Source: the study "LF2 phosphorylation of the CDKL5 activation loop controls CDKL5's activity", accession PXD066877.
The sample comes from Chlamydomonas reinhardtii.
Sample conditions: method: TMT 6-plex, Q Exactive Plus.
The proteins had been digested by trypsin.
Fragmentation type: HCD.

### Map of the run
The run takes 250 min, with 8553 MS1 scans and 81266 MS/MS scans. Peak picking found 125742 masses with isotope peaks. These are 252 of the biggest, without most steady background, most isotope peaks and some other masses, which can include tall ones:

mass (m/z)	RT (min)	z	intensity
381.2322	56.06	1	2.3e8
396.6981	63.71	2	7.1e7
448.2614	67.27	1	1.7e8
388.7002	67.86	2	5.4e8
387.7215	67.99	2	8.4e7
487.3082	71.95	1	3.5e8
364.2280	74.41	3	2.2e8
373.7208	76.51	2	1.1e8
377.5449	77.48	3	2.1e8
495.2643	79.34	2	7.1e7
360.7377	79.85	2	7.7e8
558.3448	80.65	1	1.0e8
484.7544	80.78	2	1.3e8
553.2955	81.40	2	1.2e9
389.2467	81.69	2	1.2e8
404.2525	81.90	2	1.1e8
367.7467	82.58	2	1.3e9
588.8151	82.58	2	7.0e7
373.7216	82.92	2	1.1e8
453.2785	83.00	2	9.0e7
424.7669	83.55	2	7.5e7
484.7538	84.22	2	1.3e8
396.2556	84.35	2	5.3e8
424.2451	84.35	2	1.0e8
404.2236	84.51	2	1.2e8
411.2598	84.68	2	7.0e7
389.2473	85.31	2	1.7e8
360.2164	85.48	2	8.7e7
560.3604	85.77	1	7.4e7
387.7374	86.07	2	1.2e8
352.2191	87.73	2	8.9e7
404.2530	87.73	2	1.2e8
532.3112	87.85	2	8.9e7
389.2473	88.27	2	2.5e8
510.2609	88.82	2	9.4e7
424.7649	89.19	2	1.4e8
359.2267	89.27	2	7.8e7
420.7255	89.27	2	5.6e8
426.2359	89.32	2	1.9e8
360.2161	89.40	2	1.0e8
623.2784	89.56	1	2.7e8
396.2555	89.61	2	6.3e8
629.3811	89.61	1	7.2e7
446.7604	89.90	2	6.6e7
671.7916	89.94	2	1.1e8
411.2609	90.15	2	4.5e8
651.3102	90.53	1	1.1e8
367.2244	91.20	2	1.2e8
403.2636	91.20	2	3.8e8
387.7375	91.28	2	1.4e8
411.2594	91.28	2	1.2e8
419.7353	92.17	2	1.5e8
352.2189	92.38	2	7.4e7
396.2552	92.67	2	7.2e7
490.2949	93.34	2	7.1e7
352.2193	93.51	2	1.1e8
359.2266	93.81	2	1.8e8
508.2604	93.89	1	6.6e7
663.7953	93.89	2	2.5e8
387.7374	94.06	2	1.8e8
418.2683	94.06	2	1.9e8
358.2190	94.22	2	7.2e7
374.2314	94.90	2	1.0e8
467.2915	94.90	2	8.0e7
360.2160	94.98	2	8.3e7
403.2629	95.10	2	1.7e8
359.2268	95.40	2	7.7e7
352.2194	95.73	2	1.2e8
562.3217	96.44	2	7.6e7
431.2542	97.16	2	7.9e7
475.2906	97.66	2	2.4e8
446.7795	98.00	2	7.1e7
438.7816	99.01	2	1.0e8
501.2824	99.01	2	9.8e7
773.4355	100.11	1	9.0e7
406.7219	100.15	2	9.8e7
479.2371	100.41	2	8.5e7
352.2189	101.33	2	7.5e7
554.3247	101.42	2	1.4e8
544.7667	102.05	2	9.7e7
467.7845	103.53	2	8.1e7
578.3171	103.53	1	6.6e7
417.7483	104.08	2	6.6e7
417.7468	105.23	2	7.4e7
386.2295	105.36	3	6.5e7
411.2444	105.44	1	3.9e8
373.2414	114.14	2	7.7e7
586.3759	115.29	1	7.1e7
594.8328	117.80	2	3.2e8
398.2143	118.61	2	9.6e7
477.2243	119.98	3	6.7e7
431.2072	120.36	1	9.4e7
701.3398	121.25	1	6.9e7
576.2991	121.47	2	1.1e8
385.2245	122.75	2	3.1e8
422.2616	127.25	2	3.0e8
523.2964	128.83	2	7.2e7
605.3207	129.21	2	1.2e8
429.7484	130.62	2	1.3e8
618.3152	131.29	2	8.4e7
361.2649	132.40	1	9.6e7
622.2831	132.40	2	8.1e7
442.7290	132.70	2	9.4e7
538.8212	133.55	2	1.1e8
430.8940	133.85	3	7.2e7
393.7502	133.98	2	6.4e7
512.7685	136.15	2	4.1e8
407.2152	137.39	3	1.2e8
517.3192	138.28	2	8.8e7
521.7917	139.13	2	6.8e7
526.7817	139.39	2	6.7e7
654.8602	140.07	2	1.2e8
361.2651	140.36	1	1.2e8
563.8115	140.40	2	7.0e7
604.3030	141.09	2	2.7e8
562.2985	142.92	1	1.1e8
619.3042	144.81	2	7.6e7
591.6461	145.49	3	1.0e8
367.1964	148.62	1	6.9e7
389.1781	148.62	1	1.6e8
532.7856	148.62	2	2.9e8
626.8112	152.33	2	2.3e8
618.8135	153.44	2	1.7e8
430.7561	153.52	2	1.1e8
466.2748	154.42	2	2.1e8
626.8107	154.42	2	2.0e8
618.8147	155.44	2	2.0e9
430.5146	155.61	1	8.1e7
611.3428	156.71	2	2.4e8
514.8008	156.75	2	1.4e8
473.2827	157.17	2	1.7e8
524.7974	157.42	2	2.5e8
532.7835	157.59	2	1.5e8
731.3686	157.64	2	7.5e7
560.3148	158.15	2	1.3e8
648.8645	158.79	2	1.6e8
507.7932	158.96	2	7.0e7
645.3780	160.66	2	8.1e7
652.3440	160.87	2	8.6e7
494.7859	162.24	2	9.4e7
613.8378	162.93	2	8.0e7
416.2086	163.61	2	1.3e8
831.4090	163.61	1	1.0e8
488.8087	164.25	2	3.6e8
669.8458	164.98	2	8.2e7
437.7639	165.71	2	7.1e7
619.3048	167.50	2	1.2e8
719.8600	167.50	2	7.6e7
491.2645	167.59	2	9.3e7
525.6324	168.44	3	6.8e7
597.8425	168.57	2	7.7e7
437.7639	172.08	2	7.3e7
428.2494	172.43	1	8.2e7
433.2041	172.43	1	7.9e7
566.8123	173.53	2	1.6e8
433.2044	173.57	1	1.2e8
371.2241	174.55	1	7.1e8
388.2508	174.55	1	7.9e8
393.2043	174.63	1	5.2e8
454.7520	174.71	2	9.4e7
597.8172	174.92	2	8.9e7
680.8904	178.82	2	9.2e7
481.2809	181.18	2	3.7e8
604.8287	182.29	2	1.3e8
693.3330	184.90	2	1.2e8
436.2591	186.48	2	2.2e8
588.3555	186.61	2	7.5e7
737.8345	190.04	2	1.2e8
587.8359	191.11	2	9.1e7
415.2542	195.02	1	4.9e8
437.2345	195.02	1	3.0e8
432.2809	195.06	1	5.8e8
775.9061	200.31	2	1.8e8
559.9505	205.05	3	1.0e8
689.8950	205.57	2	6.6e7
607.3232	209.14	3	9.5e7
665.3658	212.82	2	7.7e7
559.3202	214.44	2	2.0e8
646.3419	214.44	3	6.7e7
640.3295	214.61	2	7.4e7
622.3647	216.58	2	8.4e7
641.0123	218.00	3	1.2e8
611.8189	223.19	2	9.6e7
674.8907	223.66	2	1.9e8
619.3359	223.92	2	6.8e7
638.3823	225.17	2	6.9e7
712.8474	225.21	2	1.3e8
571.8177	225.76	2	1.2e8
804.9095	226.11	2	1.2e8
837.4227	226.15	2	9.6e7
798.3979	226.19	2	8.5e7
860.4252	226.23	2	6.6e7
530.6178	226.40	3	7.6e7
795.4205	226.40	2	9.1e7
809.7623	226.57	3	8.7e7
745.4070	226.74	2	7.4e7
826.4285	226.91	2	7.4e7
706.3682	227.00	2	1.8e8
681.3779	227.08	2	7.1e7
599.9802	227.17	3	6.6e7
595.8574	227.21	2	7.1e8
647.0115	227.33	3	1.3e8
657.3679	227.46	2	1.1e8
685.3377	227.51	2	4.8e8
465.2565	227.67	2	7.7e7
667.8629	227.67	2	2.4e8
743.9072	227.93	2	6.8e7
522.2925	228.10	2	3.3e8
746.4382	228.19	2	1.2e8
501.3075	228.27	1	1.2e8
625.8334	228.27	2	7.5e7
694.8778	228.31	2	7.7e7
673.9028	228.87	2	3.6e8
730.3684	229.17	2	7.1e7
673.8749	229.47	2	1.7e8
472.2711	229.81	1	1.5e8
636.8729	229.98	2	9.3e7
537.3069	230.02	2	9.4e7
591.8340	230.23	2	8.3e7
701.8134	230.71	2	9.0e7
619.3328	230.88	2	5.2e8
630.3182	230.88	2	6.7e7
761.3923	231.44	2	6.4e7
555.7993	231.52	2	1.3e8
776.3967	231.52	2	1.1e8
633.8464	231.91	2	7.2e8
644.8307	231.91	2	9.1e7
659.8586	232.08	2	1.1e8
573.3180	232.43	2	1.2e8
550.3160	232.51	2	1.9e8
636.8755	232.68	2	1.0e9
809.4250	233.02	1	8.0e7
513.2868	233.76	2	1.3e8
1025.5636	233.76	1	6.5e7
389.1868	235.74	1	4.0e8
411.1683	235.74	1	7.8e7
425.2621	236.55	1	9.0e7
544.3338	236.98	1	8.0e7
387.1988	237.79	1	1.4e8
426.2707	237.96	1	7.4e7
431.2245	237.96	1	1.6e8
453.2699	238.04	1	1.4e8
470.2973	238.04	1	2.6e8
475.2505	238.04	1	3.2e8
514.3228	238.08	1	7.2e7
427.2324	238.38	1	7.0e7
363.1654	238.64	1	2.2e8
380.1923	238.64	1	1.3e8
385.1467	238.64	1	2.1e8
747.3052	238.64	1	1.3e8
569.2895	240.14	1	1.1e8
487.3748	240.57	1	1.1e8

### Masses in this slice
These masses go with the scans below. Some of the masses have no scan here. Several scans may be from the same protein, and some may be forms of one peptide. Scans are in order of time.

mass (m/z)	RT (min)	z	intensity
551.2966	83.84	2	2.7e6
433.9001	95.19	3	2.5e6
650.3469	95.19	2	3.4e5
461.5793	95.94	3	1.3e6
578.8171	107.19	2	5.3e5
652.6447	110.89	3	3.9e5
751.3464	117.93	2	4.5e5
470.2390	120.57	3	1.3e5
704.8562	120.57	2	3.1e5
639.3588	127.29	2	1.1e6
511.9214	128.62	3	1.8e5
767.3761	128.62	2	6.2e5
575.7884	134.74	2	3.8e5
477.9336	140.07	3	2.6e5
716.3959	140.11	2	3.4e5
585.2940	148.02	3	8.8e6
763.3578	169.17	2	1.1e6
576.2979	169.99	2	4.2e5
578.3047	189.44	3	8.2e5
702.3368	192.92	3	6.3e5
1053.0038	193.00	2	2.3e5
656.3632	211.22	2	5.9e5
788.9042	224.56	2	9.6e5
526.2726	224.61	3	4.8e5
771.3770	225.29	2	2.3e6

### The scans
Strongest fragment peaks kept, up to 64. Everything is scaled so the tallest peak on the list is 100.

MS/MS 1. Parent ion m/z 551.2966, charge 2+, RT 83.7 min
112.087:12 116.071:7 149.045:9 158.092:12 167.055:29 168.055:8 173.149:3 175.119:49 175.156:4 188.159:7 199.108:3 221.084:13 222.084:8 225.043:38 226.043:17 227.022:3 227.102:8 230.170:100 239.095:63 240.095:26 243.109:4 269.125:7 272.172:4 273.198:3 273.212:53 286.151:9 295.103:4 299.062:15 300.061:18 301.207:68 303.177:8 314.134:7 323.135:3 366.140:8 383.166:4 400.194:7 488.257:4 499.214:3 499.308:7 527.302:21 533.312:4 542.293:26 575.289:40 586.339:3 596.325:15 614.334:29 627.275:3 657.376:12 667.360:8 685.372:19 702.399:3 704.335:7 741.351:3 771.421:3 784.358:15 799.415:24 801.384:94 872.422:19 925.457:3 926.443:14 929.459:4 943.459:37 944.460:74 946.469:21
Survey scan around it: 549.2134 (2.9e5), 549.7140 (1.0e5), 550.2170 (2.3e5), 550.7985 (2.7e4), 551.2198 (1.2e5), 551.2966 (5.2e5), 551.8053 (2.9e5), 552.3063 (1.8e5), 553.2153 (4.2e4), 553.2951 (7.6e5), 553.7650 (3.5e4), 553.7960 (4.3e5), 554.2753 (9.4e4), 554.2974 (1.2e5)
Leading candidate: [TMT6plex]-APESANQR 0.99
What each peak is: immonium R-NH3 at 112.09, y1-NH3 at 158.09, y1 at 175.12, PE-CO internal at 199.11, PE internal at 227.10, intact tag at 230.17, NQ internal at 243.11, a1 at 273.21, y2-NH3 at 286.15, b1 at 301.21, y2 at 303.18, PES internal at 314.13, y3-NH3 at 400.19, y4 at 488.26, PESAN internal at 499.21, a3 at 499.31, b3 at 527.30, p-H2O²⁺ at 542.29, y5 at 575.29, a4 at 586.34, b4-H2O at 596.33, b4 at 614.33, PESANQ internal at 627.28, a5 at 657.38, b5-H2O at 667.36, b5 at 685.37, y6 at 704.34, a6 at 771.42, y7-NH3 at 784.36, b6 at 799.42, y7 at 801.38

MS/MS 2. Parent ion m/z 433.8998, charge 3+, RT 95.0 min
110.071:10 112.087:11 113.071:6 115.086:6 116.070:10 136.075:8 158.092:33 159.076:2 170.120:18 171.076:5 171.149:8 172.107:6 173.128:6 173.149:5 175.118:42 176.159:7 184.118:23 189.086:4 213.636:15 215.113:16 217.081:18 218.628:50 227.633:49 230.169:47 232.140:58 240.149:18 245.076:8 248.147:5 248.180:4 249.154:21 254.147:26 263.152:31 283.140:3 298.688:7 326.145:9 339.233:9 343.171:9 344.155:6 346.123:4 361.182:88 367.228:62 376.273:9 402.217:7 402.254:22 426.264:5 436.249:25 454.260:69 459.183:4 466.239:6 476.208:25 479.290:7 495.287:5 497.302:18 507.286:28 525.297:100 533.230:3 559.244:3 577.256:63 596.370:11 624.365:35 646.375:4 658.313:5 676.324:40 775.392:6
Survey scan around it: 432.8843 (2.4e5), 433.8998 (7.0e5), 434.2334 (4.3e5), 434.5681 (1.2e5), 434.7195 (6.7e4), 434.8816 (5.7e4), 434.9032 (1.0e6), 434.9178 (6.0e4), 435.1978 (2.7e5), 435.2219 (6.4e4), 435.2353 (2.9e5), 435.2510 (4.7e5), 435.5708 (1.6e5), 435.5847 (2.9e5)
Leading candidate: [TMT6plex]-HSAVVTDEGR 0.99
What each peak is: immonium H at 110.07, immonium R-NH3 at 112.09, y1-NH3 at 158.09, SA internal at 159.08, y1 at 175.12, b1²⁺ at 184.12, TD-CO internal at 189.09, y2-NH3 at 215.11, TD internal at 217.08, b2-H2O²⁺ at 218.63, b2²⁺ at 227.63, intact tag at 230.17, y2 at 232.14, DE internal at 245.08, b3-H2O²⁺ at 254.15, b3²⁺ at 263.15, a1 at 339.23, y3-H2O at 343.17, y3-NH3 at 344.16, TDE internal at 346.12, y3 at 361.18, b1 at 367.23, a2 at 426.26, b2-H2O at 436.25, b2 at 454.26, y4-NH3 at 459.18, y4 at 476.21, a3 at 497.30, b3-H2O at 507.29, b3 at 525.30, y5-H2O at 559.24, y5 at 577.26, a4 at 596.37, b4 at 624.37, y6-H2O at 658.31, y6 at 676.32, y7 at 775.39

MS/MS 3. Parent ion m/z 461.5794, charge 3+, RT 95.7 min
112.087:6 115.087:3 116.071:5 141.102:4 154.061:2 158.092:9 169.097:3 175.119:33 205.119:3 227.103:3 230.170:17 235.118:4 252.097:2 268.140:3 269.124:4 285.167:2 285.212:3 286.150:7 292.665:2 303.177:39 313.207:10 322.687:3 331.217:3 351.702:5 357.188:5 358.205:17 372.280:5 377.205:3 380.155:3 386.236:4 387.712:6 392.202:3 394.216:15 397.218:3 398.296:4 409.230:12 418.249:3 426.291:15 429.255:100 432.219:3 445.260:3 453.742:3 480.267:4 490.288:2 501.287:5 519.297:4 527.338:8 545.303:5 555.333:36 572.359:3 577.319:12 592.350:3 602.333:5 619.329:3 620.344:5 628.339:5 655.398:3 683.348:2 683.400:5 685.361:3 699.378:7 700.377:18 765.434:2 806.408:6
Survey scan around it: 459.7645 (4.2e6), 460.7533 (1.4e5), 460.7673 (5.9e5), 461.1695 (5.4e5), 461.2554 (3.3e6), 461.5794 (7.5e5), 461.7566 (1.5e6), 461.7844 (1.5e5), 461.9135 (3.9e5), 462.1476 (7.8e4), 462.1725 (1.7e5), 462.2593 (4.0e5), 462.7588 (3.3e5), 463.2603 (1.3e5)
Leading candidate: [TMT6plex]-TSTTADPAPHR 0.99
What each peak is: immonium R-NH3 at 112.09, y1-NH3 at 158.09, y1 at 175.12, y3²⁺ at 205.12, intact tag at 230.17, b1 at 331.22, y3-NH3 at 392.20, y3 at 409.23, b2 at 418.25, y4 at 480.27, b3-H2O at 501.29, b3 at 519.30, y5 at 577.32, a4 at 592.35, b4-H2O at 602.33, b4 at 620.34, b6 at 806.41

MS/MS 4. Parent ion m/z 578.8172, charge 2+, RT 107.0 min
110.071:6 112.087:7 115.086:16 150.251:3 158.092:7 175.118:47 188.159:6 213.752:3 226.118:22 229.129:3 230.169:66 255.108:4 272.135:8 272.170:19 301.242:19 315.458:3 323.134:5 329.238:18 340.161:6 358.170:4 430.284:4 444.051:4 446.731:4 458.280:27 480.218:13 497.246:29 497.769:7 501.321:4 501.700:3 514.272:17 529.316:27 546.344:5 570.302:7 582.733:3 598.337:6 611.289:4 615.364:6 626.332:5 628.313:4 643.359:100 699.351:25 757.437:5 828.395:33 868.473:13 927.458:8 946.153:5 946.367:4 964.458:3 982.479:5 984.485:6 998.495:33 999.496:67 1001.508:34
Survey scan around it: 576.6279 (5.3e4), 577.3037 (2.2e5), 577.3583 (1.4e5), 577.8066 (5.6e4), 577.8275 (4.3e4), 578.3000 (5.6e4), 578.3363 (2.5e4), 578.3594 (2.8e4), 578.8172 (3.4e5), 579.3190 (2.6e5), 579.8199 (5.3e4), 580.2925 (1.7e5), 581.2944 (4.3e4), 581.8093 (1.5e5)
Leading candidate: [TMT6plex]-VEANPQNR 0.99
What each peak is: immonium R-NH3 at 112.09, y1-NH3 at 158.09, y1 at 175.12, PQ internal at 226.12, intact tag at 230.17, y2-NH3 at 272.14, a1 at 301.24, b1 at 329.24, NPQ internal at 340.16, a2 at 430.28, b2 at 458.28, y4-NH3 at 497.25, a3 at 501.32, y4 at 514.27, b3 at 529.32, p-NH3²⁺ at 570.30, y5-NH3 at 611.29, a4 at 615.36, b4-NH3 at 626.33, y5 at 628.31, b4 at 643.36, y6 at 699.35, y7 at 828.40, b6 at 868.47

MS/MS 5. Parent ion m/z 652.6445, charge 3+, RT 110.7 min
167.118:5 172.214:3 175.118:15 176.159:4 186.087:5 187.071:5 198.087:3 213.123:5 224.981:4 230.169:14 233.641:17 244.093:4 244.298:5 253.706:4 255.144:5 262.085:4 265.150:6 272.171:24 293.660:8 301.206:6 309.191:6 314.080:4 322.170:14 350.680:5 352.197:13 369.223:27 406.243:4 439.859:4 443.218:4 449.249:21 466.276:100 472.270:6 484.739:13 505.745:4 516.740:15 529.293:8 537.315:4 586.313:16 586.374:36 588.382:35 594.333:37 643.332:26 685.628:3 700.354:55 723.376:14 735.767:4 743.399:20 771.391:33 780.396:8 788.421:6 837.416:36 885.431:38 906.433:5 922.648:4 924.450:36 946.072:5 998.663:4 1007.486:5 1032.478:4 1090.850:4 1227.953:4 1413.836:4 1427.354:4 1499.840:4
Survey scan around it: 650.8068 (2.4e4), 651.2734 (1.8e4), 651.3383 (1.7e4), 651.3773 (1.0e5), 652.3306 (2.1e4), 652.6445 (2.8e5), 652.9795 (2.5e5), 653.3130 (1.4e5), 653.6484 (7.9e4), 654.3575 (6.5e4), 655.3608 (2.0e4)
Leading candidate: [TMT6plex]-AGGGGGGGANM[Oxidation]SGGEGAPPPR 0.99
What each peak is: y1 at 175.12, AN internal at 186.09, GE internal at 187.07, intact tag at 230.17, y4²⁺ at 233.64, GGE internal at 244.09, y2-NH3 at 255.14, NM[Oxidation] internal at 262.09, y2 at 272.17, b1 at 301.21, y3-NH3 at 352.20, y3 at 369.22, y4-NH3 at 449.25, y4 at 466.28, b4 at 472.27, b5 at 529.29, y5 at 537.32, b6 at 586.31, y6 at 594.33, b7 at 643.33, b8 at 700.35, y7 at 723.38, a9 at 743.40, b9 at 771.39, y8 at 780.40, y9 at 837.42, b10 at 885.43, y10-H2O at 906.43, y10 at 924.45, y11-CH4SO at 1007.49, b11 at 1032.48

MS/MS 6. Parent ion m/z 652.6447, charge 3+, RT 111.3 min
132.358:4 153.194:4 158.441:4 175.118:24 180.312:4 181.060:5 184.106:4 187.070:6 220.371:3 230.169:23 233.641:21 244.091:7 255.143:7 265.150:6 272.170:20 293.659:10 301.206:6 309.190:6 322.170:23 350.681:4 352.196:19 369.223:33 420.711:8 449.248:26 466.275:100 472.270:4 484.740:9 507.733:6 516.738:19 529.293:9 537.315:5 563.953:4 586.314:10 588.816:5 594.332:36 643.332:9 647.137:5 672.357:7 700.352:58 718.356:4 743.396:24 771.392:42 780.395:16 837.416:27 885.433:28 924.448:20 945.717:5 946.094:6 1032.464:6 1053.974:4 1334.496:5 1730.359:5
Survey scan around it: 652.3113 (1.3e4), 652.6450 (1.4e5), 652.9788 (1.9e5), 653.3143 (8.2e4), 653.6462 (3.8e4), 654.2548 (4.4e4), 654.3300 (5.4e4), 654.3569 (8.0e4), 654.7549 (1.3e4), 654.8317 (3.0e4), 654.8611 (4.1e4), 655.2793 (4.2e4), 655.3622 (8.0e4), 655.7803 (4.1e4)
Same precursor as scan 5. Recurring here: that scan's y3, y4, y4²⁺, y5, y6, y8, y9 and y10.
Leading candidate: [TMT6plex]-AGGGGGGGANM[Oxidation]SGGEGAPPPR 0.99
What each peak is: y1 at 175.12, GE internal at 187.07, intact tag at 230.17, y4²⁺ at 233.64, GGE internal at 244.09, y2-NH3 at 255.14, y2 at 272.17, b1 at 301.21, y3-NH3 at 352.20, y3 at 369.22, y4-NH3 at 449.25, y4 at 466.28, b4 at 472.27, b5 at 529.29, y5 at 537.32, b6 at 586.31, y6 at 594.33, b7 at 643.33, a8 at 672.36, b8 at 700.35, a9 at 743.40, b9 at 771.39, y8 at 780.40, y9 at 837.42, b10 at 885.43, y10 at 924.45, b11 at 1032.46

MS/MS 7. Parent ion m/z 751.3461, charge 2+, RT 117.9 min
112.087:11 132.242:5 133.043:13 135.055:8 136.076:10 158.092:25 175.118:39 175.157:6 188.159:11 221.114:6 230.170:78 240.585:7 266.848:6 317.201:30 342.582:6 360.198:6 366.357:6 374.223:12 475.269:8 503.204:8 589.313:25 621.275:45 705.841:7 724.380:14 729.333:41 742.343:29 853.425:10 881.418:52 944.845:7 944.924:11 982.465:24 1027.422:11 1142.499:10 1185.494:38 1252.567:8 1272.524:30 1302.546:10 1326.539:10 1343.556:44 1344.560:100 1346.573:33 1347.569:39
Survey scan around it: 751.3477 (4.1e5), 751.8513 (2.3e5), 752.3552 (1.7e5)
Leading candidate: [TMT6plex]-SGTGGYETC[Carbamidomethyl]QGR 0.99
What each peak is: immonium R-NH3 at 112.09, immonium C(cam) at 133.04, immonium Y at 136.08, y1-NH3 at 158.09, y1 at 175.12, intact tag at 230.17, b1 at 317.20, y3 at 360.20, b2 at 374.22, b3 at 475.27, y4-NH3 at 503.20, b5 at 589.31, y5 at 621.28, p-H2O²⁺ at 742.34, a7 at 853.43, b7 at 881.42, b8 at 982.47, y9 at 1027.42, b9 at 1142.50, y11 at 1185.49

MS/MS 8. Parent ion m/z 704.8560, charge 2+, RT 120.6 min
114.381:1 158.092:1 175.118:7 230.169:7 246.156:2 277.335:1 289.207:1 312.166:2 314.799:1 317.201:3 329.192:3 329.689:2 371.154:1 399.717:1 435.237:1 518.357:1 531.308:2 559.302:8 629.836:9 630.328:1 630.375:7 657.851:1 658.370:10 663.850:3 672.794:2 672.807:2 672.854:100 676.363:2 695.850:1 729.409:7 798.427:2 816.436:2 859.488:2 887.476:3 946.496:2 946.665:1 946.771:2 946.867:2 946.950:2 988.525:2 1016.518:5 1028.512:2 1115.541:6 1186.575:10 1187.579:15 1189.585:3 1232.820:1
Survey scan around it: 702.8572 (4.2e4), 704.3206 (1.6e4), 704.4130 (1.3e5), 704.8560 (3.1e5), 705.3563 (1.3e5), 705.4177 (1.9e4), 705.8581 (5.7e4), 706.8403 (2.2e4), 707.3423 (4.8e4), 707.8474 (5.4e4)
Leading candidate: [TMT6plex]-SGGQVASAEM[Oxidation]AR 0.98
What each peak is: y1-NH3 at 158.09, y1 at 175.12, intact tag at 230.17, y2 at 246.16, a1 at 289.21, b1 at 317.20, y3-CH4SO at 329.19, a4 at 531.31, b4 at 559.30, a5 at 630.38, b5 at 658.37, p-CH4SO²⁺ at 672.85, p-H2O²⁺ at 695.85, b6 at 729.41, b7-H2O at 798.43, b7 at 816.44, b8 at 887.48, a9 at 988.53, b9 at 1016.52, y11-CH4SO at 1028.51

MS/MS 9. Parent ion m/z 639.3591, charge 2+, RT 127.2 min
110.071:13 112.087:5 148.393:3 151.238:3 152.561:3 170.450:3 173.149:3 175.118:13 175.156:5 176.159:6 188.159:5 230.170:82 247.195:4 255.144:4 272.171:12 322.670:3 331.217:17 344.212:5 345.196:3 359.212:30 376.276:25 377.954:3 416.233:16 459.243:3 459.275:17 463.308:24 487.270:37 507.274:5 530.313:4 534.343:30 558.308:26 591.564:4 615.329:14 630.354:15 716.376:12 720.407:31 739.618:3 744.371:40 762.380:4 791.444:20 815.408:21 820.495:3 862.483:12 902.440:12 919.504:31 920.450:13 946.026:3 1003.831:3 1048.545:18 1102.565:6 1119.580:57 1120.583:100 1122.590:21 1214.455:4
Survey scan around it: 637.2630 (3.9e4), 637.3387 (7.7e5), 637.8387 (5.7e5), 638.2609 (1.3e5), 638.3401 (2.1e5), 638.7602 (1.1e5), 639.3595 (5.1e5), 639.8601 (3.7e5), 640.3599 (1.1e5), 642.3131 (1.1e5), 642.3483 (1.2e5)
Leading candidate: [TMT6plex]-EGAAGEASK[TMT6plex] 0.99
What each peak is: intact tag at 230.17, a1 at 331.22, b1 at 359.21, y1 at 376.28, b2 at 416.23, a3 at 459.28, y2 at 463.31, b3 at 487.27, a4 at 530.31, y3 at 534.34, b4 at 558.31, b5 at 615.33, p-H2O²⁺ at 630.35, a6 at 716.38, y5 at 720.41, b6 at 744.37, y6 at 791.44, b7 at 815.41, y7 at 862.48, b8 at 902.44, y8 at 919.50

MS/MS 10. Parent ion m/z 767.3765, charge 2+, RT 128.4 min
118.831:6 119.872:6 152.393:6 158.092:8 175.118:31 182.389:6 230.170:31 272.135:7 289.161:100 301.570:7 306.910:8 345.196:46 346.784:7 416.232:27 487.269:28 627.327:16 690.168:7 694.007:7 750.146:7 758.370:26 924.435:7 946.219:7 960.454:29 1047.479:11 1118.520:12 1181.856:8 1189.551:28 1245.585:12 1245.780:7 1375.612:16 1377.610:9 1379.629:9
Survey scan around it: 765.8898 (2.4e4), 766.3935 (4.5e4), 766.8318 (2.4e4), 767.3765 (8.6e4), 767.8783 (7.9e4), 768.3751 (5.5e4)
Leading candidate: [TMT6plex]-DAAAGGSSGGIGDGGR 0.90
What each peak is: y1-NH3 at 158.09, y1 at 175.12, intact tag at 230.17, y3-NH3 at 272.14, y3 at 289.16, b1 at 345.20, b2 at 416.23, b3 at 487.27, p-H2O²⁺ at 758.37, b10 at 960.45, y13 at 1047.48, y14 at 1118.52, y15 at 1189.55, b13 at 1245.59

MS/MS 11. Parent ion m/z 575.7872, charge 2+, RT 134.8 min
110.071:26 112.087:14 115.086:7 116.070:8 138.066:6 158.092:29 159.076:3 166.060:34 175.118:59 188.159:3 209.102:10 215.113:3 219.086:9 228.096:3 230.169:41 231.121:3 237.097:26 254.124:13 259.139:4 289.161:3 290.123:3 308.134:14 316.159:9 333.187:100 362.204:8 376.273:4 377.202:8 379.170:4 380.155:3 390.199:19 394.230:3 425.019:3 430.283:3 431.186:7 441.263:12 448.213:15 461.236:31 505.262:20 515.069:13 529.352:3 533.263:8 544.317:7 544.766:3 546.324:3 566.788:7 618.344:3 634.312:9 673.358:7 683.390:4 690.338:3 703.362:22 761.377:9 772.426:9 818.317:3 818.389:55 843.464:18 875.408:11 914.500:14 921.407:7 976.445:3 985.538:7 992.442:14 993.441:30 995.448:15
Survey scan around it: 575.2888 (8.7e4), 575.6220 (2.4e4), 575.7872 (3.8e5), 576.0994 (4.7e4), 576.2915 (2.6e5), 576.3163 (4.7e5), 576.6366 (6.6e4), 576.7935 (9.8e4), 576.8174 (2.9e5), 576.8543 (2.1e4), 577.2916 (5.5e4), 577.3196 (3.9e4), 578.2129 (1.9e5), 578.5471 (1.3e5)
Leading candidate: [TMT6plex]-C[Carbamidomethyl]ALEDGTR 0.98
What each peak is: immonium R-NH3 at 112.09, y1-NH3 at 158.09, GT internal at 159.08, y1 at 175.12, intact tag at 230.17, y2-NH3 at 259.14, y3-NH3 at 316.16, y3 at 333.19, a1 at 362.20, b1 at 390.20, y4-NH3 at 431.19, y4 at 448.21, b2 at 461.24, a3 at 546.32, y6 at 690.34, b4 at 703.36, y7 at 761.38, b5 at 818.39, b6 at 875.41

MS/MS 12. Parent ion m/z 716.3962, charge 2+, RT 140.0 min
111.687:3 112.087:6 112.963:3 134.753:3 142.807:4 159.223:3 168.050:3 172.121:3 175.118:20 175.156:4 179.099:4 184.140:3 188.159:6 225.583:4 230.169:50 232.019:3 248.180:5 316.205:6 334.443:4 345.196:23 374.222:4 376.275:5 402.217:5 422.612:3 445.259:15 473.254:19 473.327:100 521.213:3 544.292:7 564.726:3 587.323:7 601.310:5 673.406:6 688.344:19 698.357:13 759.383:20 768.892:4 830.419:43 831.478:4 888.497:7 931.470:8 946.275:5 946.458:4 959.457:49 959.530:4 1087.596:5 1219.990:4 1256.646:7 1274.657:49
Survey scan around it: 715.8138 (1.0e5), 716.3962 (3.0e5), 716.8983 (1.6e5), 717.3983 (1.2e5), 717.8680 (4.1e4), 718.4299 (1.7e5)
Leading candidate: [TMT6plex]-DGAAGSAAEPK[TMT6plex] 0.99
What each peak is: intact tag at 230.17, b1 at 345.20, a2 at 374.22, y1 at 376.28, b2 at 402.22, a3 at 445.26, b3 at 473.25, y2 at 473.33, b4 at 544.29, b5 at 601.31, y4 at 673.41, b6 at 688.34, b7 at 759.38, b8 at 830.42, y6 at 831.48, y7 at 888.50, a9 at 931.47, b9 at 959.46, y8 at 959.53, y10 at 1087.60

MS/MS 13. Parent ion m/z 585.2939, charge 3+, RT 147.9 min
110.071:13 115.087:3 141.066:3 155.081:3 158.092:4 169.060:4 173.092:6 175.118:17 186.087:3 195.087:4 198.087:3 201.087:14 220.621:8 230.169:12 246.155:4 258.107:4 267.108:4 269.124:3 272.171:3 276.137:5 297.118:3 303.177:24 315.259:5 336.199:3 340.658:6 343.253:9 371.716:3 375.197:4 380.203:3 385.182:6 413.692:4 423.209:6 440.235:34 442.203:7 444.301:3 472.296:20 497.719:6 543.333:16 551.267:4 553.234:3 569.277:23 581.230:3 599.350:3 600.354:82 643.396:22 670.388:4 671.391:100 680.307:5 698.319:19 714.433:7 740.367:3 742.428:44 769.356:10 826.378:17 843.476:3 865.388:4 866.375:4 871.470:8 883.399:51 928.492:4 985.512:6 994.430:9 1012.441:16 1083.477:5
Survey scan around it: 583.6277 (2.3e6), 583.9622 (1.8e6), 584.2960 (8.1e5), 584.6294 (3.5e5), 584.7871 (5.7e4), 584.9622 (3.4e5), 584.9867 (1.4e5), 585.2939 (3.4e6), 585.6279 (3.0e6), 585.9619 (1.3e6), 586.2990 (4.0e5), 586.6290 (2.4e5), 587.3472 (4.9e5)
Leading candidate: [TMT6plex]-LEAGAAEGGAEEHGAR 0.99
What each peak is: immonium H at 110.07, y1-NH3 at 158.09, EA-CO internal at 173.09, y1 at 175.12, GGA internal at 186.09, HG internal at 195.09, EA internal at 201.09, y4²⁺ at 220.62, intact tag at 230.17, y2 at 246.16, EAG internal at 258.11, EH internal at 267.11, y5-H2O²⁺ at 276.14, y3 at 303.18, a1 at 315.26, y6-H2O²⁺ at 340.66, b1 at 343.25, y7²⁺ at 385.18, y8²⁺ at 413.69, y4-NH3 at 423.21, y4 at 440.24, y9²⁺ at 442.20, a2 at 444.30, b2 at 472.30, y10-H2O²⁺ at 497.72, b3 at 543.33, y5-H2O at 551.27, y5 at 569.28, b4 at 600.35, a5 at 643.40, b5 at 671.39, y6-H2O at 680.31, y6 at 698.32, a6 at 714.43, b6 at 742.43, y7 at 769.36, y8 at 826.38, a7 at 843.48, y9-H2O at 865.39, y9-NH3 at 866.38, b7 at 871.47, y9 at 883.40, b8 at 928.49, b9 at 985.51, y10-H2O at 994.43, y10 at 1012.44, y11 at 1083.48

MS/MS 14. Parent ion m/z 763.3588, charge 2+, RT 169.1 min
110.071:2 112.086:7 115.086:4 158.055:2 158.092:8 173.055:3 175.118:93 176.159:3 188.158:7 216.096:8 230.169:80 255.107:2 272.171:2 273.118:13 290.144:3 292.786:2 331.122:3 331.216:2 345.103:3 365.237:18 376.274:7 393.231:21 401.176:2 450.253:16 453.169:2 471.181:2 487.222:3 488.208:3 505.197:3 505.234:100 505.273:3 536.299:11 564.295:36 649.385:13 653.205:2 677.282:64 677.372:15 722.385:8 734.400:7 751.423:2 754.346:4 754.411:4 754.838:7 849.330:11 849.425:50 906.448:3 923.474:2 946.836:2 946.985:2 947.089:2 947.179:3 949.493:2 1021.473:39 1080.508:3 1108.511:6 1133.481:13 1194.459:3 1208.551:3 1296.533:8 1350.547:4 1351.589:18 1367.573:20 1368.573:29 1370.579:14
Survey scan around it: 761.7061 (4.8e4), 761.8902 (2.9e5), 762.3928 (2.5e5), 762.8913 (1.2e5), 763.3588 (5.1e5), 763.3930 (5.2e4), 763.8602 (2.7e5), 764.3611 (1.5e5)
Leading candidate: [TMT6plex]-YGNLGDGDSQDR 0.99
What each peak is: immonium R-NH3 at 112.09, y1-NH3 at 158.09, GD internal at 173.06, y1 at 175.12, SQ internal at 216.10, intact tag at 230.17, y2-NH3 at 273.12, y2 at 290.14, DSQ internal at 331.12, GDGD internal at 345.10, a1 at 365.24, b1 at 393.23, y3-NH3 at 401.18, b2 at 450.25, y4-H2O at 487.22, y4-NH3 at 488.21, y4 at 505.23, a3 at 536.30, b3 at 564.30, a4 at 649.39, y6 at 677.28, b4 at 677.37, b5 at 734.40, p-H2O²⁺ at 754.35, p-NH3²⁺ at 754.84, y8 at 849.33, b6 at 849.43, b7 at 906.45, b8 at 1021.47, a9 at 1080.51, b9 at 1108.51, y11 at 1133.48, b11 at 1351.59

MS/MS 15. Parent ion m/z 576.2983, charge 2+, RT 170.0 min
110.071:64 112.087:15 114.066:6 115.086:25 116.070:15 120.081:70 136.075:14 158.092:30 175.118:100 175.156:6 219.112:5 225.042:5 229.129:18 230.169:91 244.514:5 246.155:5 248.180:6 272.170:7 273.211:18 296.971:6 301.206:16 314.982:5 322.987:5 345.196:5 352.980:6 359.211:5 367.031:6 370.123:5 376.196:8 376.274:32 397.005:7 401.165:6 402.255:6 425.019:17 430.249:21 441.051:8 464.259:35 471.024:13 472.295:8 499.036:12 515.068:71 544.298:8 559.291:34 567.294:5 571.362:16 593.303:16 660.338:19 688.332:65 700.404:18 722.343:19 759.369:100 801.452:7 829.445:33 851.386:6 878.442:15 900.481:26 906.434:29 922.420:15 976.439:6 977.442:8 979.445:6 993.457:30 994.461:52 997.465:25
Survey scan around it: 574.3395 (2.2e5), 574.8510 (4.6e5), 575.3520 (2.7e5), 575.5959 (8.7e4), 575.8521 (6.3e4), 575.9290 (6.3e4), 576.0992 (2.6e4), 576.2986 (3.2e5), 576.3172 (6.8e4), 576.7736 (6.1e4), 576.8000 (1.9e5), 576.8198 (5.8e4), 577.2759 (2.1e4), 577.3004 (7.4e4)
Leading candidate: [TMT6plex]-AEEEAFAR 0.99
What each peak is: immonium R-NH3 at 112.09, immonium F at 120.08, y1-NH3 at 158.09, y1 at 175.12, AF internal at 219.11, y2-NH3 at 229.13, intact tag at 230.17, y2 at 246.16, a1 at 273.21, b1 at 301.21, y3-NH3 at 376.20, a2 at 402.26, b2 at 430.25, y4 at 464.26, b3 at 559.29, p-H2O²⁺ at 567.29, y5 at 593.30, a4 at 660.34, b4 at 688.33, y6 at 722.34, b5 at 759.37, y7 at 851.39, a6 at 878.44, b6 at 906.43

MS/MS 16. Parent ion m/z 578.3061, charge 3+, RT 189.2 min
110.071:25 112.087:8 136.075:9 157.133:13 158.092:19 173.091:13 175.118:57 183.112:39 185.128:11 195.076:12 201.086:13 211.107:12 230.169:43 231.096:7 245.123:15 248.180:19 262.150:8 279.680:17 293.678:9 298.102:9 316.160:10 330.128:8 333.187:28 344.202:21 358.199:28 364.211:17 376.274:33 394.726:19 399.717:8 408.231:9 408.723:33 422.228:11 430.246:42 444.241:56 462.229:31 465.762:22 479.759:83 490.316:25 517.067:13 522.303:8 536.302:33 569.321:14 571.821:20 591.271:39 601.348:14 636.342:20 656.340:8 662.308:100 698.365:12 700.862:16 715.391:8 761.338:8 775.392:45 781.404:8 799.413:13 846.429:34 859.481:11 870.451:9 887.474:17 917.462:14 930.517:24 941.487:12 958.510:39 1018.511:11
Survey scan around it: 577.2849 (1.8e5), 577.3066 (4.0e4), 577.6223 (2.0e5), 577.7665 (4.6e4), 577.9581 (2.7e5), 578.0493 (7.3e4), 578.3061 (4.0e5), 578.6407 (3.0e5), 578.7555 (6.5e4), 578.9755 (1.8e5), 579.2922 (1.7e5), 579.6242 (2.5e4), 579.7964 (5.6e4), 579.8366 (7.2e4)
Leading candidate: [TMT6plex]-RAEETAALAEEASR 0.99
What each peak is: immonium R-NH3 at 112.09, AL-CO internal at 157.13, y1-NH3 at 158.09, TA internal at 173.09, y1 at 175.12, AL internal at 185.13, AE internal at 201.09, intact tag at 230.17, ET internal at 231.10, y2-NH3 at 245.12, y2 at 262.15, b3²⁺ at 293.68, y3-NH3 at 316.16, AEE internal at 330.13, y3 at 333.19, b4²⁺ at 358.20, b5-H2O²⁺ at 399.72, b5²⁺ at 408.72, b6²⁺ at 444.24, y4 at 462.23, b7²⁺ at 479.76, b8²⁺ at 536.30, b3-NH3 at 569.32, b9²⁺ at 571.82, y5 at 591.27, b10²⁺ at 636.34, y6 at 662.31, b4-NH3 at 698.37, b11²⁺ at 700.86, b4 at 715.39, y7 at 775.39, b5-NH3 at 799.41, y8 at 846.43, a6 at 859.48, b6-NH3 at 870.45, b6 at 887.47, y9 at 917.46, a7 at 930.52, b7-NH3 at 941.49, b7 at 958.51, y10 at 1018.51

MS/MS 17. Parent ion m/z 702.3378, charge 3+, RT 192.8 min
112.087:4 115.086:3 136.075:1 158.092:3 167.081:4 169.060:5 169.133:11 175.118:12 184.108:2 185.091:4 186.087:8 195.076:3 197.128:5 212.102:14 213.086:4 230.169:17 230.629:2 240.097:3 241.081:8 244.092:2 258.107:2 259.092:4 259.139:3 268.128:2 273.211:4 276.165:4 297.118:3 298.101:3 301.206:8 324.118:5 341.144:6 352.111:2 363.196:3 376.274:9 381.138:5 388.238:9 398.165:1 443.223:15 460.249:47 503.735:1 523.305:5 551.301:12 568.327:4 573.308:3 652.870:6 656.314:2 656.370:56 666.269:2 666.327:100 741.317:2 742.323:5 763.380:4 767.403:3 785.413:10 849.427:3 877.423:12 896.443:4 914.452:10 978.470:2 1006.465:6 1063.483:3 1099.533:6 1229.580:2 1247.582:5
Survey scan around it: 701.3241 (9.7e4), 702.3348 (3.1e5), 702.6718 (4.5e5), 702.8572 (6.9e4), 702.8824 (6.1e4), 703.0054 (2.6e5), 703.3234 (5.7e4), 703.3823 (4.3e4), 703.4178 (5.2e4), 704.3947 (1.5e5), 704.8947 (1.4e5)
Leading candidate: [TMT6plex]-ASYDPNEGQEEPVPSTR 0.99
What each peak is: immonium R-NH3 at 112.09, immonium Y at 136.08, y1-NH3 at 158.09, PS-H2O internal at 167.08, PV-CO internal at 169.13, y1 at 175.12, PN-CO internal at 184.11, PS internal at 185.09, GQ internal at 186.09, PV internal at 197.13, PN internal at 212.10, DP internal at 213.09, intact tag at 230.17, y4²⁺ at 230.63, QE-H2O internal at 240.10, EE-H2O internal at 241.08, NE internal at 244.09, QE internal at 258.11, EE internal at 259.09, y2-NH3 at 259.14, a1 at 273.21, y2 at 276.17, b1 at 301.21, PNE internal at 341.14, y3 at 363.20, b2 at 388.24, PNEG internal at 398.17, y4-NH3 at 443.22, y4 at 460.25, a3 at 523.31, b3 at 551.30, y6 at 656.37, b4 at 666.33, b5 at 763.38, y7-H2O at 767.40, y7 at 785.41, a6 at 849.43, b6 at 877.42, y8-H2O at 896.44, y8 at 914.45, a7 at 978.47, b7 at 1006.47, b8 at 1063.48, y10 at 1099.53

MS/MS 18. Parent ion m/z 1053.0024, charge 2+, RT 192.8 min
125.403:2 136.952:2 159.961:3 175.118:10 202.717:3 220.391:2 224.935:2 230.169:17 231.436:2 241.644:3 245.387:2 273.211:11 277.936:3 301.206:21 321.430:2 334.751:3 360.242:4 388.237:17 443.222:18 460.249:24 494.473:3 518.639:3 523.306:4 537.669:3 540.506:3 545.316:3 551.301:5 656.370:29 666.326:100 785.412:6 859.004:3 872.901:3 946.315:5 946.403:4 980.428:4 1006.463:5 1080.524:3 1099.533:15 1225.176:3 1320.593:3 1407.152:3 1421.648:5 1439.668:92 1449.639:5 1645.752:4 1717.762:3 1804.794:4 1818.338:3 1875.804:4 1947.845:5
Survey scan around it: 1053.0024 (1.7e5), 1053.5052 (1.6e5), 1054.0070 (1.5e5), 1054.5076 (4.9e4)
Same neutral mass as scan 17, in a different charge state and at about the same time. Recurring here: that scan's b3, b4, b7, y1, y4, y6, y7 and y10.
Leading candidate: [TMT6plex]-ASYDPNEGQEEPVPSTR 0.99
What each peak is: y1 at 175.12, intact tag at 230.17, a1 at 273.21, b1 at 301.21, a2 at 360.24, b2 at 388.24, y4-NH3 at 443.22, y4 at 460.25, a3 at 523.31, b3 at 551.30, y6 at 656.37, b4 at 666.33, y7 at 785.41, b7 at 1006.46, y10 at 1099.53, b10 at 1320.59, y13-H2O at 1421.65, y13 at 1439.67, b11 at 1449.64, b13 at 1645.75, y15 at 1717.76, y16 at 1804.79

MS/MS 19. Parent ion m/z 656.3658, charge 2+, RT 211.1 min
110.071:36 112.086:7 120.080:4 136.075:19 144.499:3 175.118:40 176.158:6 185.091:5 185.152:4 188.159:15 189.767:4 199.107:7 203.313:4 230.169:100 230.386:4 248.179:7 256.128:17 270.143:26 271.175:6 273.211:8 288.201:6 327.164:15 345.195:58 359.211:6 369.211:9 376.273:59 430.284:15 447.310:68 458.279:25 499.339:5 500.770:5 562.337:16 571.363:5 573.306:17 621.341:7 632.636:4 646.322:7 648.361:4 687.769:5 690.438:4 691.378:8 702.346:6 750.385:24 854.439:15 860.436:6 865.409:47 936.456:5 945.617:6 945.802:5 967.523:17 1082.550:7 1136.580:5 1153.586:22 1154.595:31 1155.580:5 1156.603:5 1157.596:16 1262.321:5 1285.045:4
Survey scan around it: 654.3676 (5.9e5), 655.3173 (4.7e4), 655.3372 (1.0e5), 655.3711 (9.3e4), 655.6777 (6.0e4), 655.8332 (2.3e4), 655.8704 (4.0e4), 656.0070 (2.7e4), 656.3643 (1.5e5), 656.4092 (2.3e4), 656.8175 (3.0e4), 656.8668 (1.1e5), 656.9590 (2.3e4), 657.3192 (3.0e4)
Leading candidate: [TMT6plex]-DLYEDAK[TMT6plex] 0.99
What each peak is: immonium Y at 136.08, intact tag at 230.17, b1 at 345.20, y1 at 376.27, a2 at 430.28, y2 at 447.31, b2 at 458.28, y3 at 562.34, b3 at 621.34, y4 at 691.38, b4 at 750.39, y5 at 854.44, b5 at 865.41, y6 at 967.52

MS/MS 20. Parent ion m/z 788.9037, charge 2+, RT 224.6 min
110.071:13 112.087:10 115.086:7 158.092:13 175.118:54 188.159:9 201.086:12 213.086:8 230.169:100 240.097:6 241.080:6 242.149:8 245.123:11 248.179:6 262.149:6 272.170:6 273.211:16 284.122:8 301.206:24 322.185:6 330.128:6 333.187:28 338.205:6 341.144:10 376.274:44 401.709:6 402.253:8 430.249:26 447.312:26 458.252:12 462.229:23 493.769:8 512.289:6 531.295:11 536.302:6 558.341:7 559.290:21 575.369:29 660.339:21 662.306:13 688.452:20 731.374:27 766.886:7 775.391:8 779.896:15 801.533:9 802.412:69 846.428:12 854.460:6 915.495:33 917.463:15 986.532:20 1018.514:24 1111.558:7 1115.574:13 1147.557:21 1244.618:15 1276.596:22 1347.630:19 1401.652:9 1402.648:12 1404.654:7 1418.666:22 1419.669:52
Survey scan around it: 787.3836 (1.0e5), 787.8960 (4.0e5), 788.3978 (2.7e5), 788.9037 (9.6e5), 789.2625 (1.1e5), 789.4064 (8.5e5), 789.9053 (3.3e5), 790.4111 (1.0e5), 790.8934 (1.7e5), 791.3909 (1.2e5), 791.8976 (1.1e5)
Against scan 16, this peptide measures about 156.10 Da lighter. The peaks in common include that scan's y2, y3, y4, y6, y7, y8, y9 and y10. Shifted by that mass: scan 16's b4 to 559.29 (b3 here), b6 to 731.37 (b5 here), b7 to 802.41 (b6 here).
Leading candidate: [TMT6plex]-AEETAALAEEASR 0.99
What each peak is: immonium R-NH3 at 112.09, y1-NH3 at 158.09, y1 at 175.12, AE internal at 201.09, intact tag at 230.17, y2-NH3 at 245.12, y2 at 262.15, a1 at 273.21, b1 at 301.21, AEE internal at 330.13, y3 at 333.19, a2 at 402.25, b2 at 430.25, y4 at 462.23, a3 at 531.30, b3 at 559.29, b4 at 660.34, y6 at 662.31, b5 at 731.37, y7 at 775.39, p-H2O²⁺ at 779.90, b6 at 802.41, y8 at 846.43, b7 at 915.50, y9 at 917.46, b8 at 986.53, y10 at 1018.51, b9 at 1115.57, y11 at 1147.56, b10 at 1244.62, y12 at 1276.60

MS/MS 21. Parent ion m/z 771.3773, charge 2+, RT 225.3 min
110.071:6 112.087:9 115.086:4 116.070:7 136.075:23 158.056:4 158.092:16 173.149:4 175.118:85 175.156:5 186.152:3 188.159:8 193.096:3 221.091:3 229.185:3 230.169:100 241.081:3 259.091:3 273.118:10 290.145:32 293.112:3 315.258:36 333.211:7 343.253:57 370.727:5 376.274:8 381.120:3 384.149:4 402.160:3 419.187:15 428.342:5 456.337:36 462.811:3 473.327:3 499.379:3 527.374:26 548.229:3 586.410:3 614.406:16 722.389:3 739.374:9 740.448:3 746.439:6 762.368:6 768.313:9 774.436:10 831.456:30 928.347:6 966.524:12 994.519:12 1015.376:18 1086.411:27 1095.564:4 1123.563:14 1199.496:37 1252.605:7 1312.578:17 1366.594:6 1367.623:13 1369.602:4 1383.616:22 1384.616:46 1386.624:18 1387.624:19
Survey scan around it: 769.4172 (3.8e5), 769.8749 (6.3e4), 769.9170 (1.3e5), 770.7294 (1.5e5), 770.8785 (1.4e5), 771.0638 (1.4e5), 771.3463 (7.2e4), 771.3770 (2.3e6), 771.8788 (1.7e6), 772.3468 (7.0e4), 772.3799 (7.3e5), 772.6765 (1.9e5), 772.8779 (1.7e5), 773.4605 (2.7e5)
Leading candidate: [TMT6plex]-LLASC[Carbamidomethyl]GYEEDR 0.99
What each peak is: immonium R-NH3 at 112.09, immonium Y at 136.08, y1-NH3 at 158.09, y1 at 175.12, GY-CO internal at 193.10, GY internal at 221.09, intact tag at 230.17, EE-H2O internal at 241.08, EE internal at 259.09, y2-NH3 at 273.12, y2 at 290.15, YE internal at 293.11, a1 at 315.26, b1 at 343.25, C[Carbamidomethyl]GY internal at 381.12, y3-NH3 at 402.16, y3 at 419.19, a2 at 428.34, b2 at 456.34, a3 at 499.38, b3 at 527.37, y4 at 548.23, a4 at 586.41, b4 at 614.41, a5 at 746.44, p-H2O²⁺ at 762.37, y6 at 768.31, b5 at 774.44, b6 at 831.46, y7 at 928.35, a7 at 966.52, b7 at 994.52, y8 at 1015.38, y9 at 1086.41, a8 at 1095.56, b8 at 1123.56, y10 at 1199.50, b9 at 1252.61, b10 at 1367.62

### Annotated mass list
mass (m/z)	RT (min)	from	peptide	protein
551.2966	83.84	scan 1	[TMT6plex]-APESANQR	J domain-containing protein (A0A2K3DMQ4)
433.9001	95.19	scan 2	[TMT6plex]-HSAVVTDEGR	UV-B photoreceptor (A0A141CN32)
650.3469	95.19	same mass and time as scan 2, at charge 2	[TMT6plex]-HSAVVTDEGR	UV-B photoreceptor (A0A141CN32)
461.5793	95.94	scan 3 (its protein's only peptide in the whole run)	[TMT6plex]-TSTTADPAPHR	Uncharacterized protein (A8HMI0) (rests on one peptide)
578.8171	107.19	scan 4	[TMT6plex]-VEANPQNR	Clathrin adaptor alpha/beta/gamma-adaptin appendage Ig-like subdomain domain-containing protein (A0A2K3D282)
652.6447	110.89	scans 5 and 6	[TMT6plex]-AGGGGGGGANM[Oxidation]SGGEGAPPPR	Nephrocystin 3-like N-terminal domain-containing protein (A0A2K3E799)
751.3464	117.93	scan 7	[TMT6plex]-SGTGGYETC[Carbamidomethyl]QGR	Clathrin adaptor alpha/beta/gamma-adaptin appendage Ig-like subdomain domain-containing protein (A0A2K3D282)
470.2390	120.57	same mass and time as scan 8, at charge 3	[TMT6plex]-SGGQVASAEM[Oxidation]AR	J domain-containing protein (A0A2K3DMQ4)
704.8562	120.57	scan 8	[TMT6plex]-SGGQVASAEM[Oxidation]AR	J domain-containing protein (A0A2K3DMQ4)
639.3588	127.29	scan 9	[TMT6plex]-EGAAGEASK[TMT6plex]	J domain-containing protein (A0A2K3DMQ4)
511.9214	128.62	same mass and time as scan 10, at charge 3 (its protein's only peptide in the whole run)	[TMT6plex]-DAAAGGSSGGIGDGGR	Uncharacterized protein (A0A2K3DTY8) (rests on one peptide)
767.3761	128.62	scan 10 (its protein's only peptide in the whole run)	[TMT6plex]-DAAAGGSSGGIGDGGR	Uncharacterized protein (A0A2K3DTY8) (rests on one peptide)
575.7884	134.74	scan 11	[TMT6plex]-C[Carbamidomethyl]ALEDGTR	Ion transport domain-containing protein (A8HPX4)
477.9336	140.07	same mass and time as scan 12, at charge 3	[TMT6plex]-DGAAGSAAEPK[TMT6plex]	J domain-containing protein (A0A2K3DMQ4)
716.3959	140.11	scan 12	[TMT6plex]-DGAAGSAAEPK[TMT6plex]	J domain-containing protein (A0A2K3DMQ4)
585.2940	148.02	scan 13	[TMT6plex]-LEAGAAEGGAEEHGAR	Nephrocystin 3-like N-terminal domain-containing protein (A0A2K3E799)
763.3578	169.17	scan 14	[TMT6plex]-YGNLGDGDSQDR	UV-B photoreceptor (A0A141CN32)
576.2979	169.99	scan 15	[TMT6plex]-AEEEAFAR	Uncharacterized protein (A8IR09)
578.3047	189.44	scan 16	[TMT6plex]-RAEETAALAEEASR	Uncharacterized protein (A8IR09)
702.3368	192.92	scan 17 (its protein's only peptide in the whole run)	[TMT6plex]-ASYDPNEGQEEPVPSTR	Tubby C-terminal domain-containing protein (A8J5Y5) (rests on one peptide)
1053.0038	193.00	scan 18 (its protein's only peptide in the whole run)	[TMT6plex]-ASYDPNEGQEEPVPSTR	Tubby C-terminal domain-containing protein (A8J5Y5) (rests on one peptide)
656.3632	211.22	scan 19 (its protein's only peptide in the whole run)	[TMT6plex]-DLYEDAK[TMT6plex]	Protein kinase domain-containing protein (A0A2K3CSC4) (rests on one peptide)
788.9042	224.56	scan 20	[TMT6plex]-AEETAALAEEASR	Uncharacterized protein (A8IR09)
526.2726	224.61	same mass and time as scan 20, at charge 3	[TMT6plex]-AEETAALAEEASR	Uncharacterized protein (A8IR09)
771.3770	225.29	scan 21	[TMT6plex]-LLASC[Carbamidomethyl]GYEEDR	Nephrocystin 3-like N-terminal domain-containing protein (A0A2K3E799)

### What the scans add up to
- Scans 1, 8, 9 and 12: 4 peptides of J domain-containing protein (CHLRE_06g260350v5, A0A2K3DMQ4). These scans cover residues 264-275, 398-417 and 520-527 of its 563 residues.
- Scans 2 and 14: 2 peptides of UV-B photoreceptor (CHLRE_05g230600v5, A0A141CN32). These scans cover residues 197-208 and 231-240 of its 465 residues.
- Scans 4 and 7: 2 peptides of Clathrin adaptor alpha/beta/gamma-adaptin appendage Ig-like subdomain domain-containing protein (CHLRE_12g488850v5, A0A2K3D282). These scans cover residues 219-230 and 1123-1130 of its 1162 residues.
- Scans 5, 6, 13 and 21: 3 peptides of Nephrocystin 3-like N-terminal domain-containing protein (CHLRE_01g039500v5, A0A2K3E799). These scans cover residues 823-843, 1221-1236 and 1335-1345 of its 1481 residues.
- Scans 15, 16 and 20: 3 peptides of Uncharacterized protein (CHLRE_17g739201v5, A8IR09). These scans cover residues 304-317 and 320-327 of its 372 residues.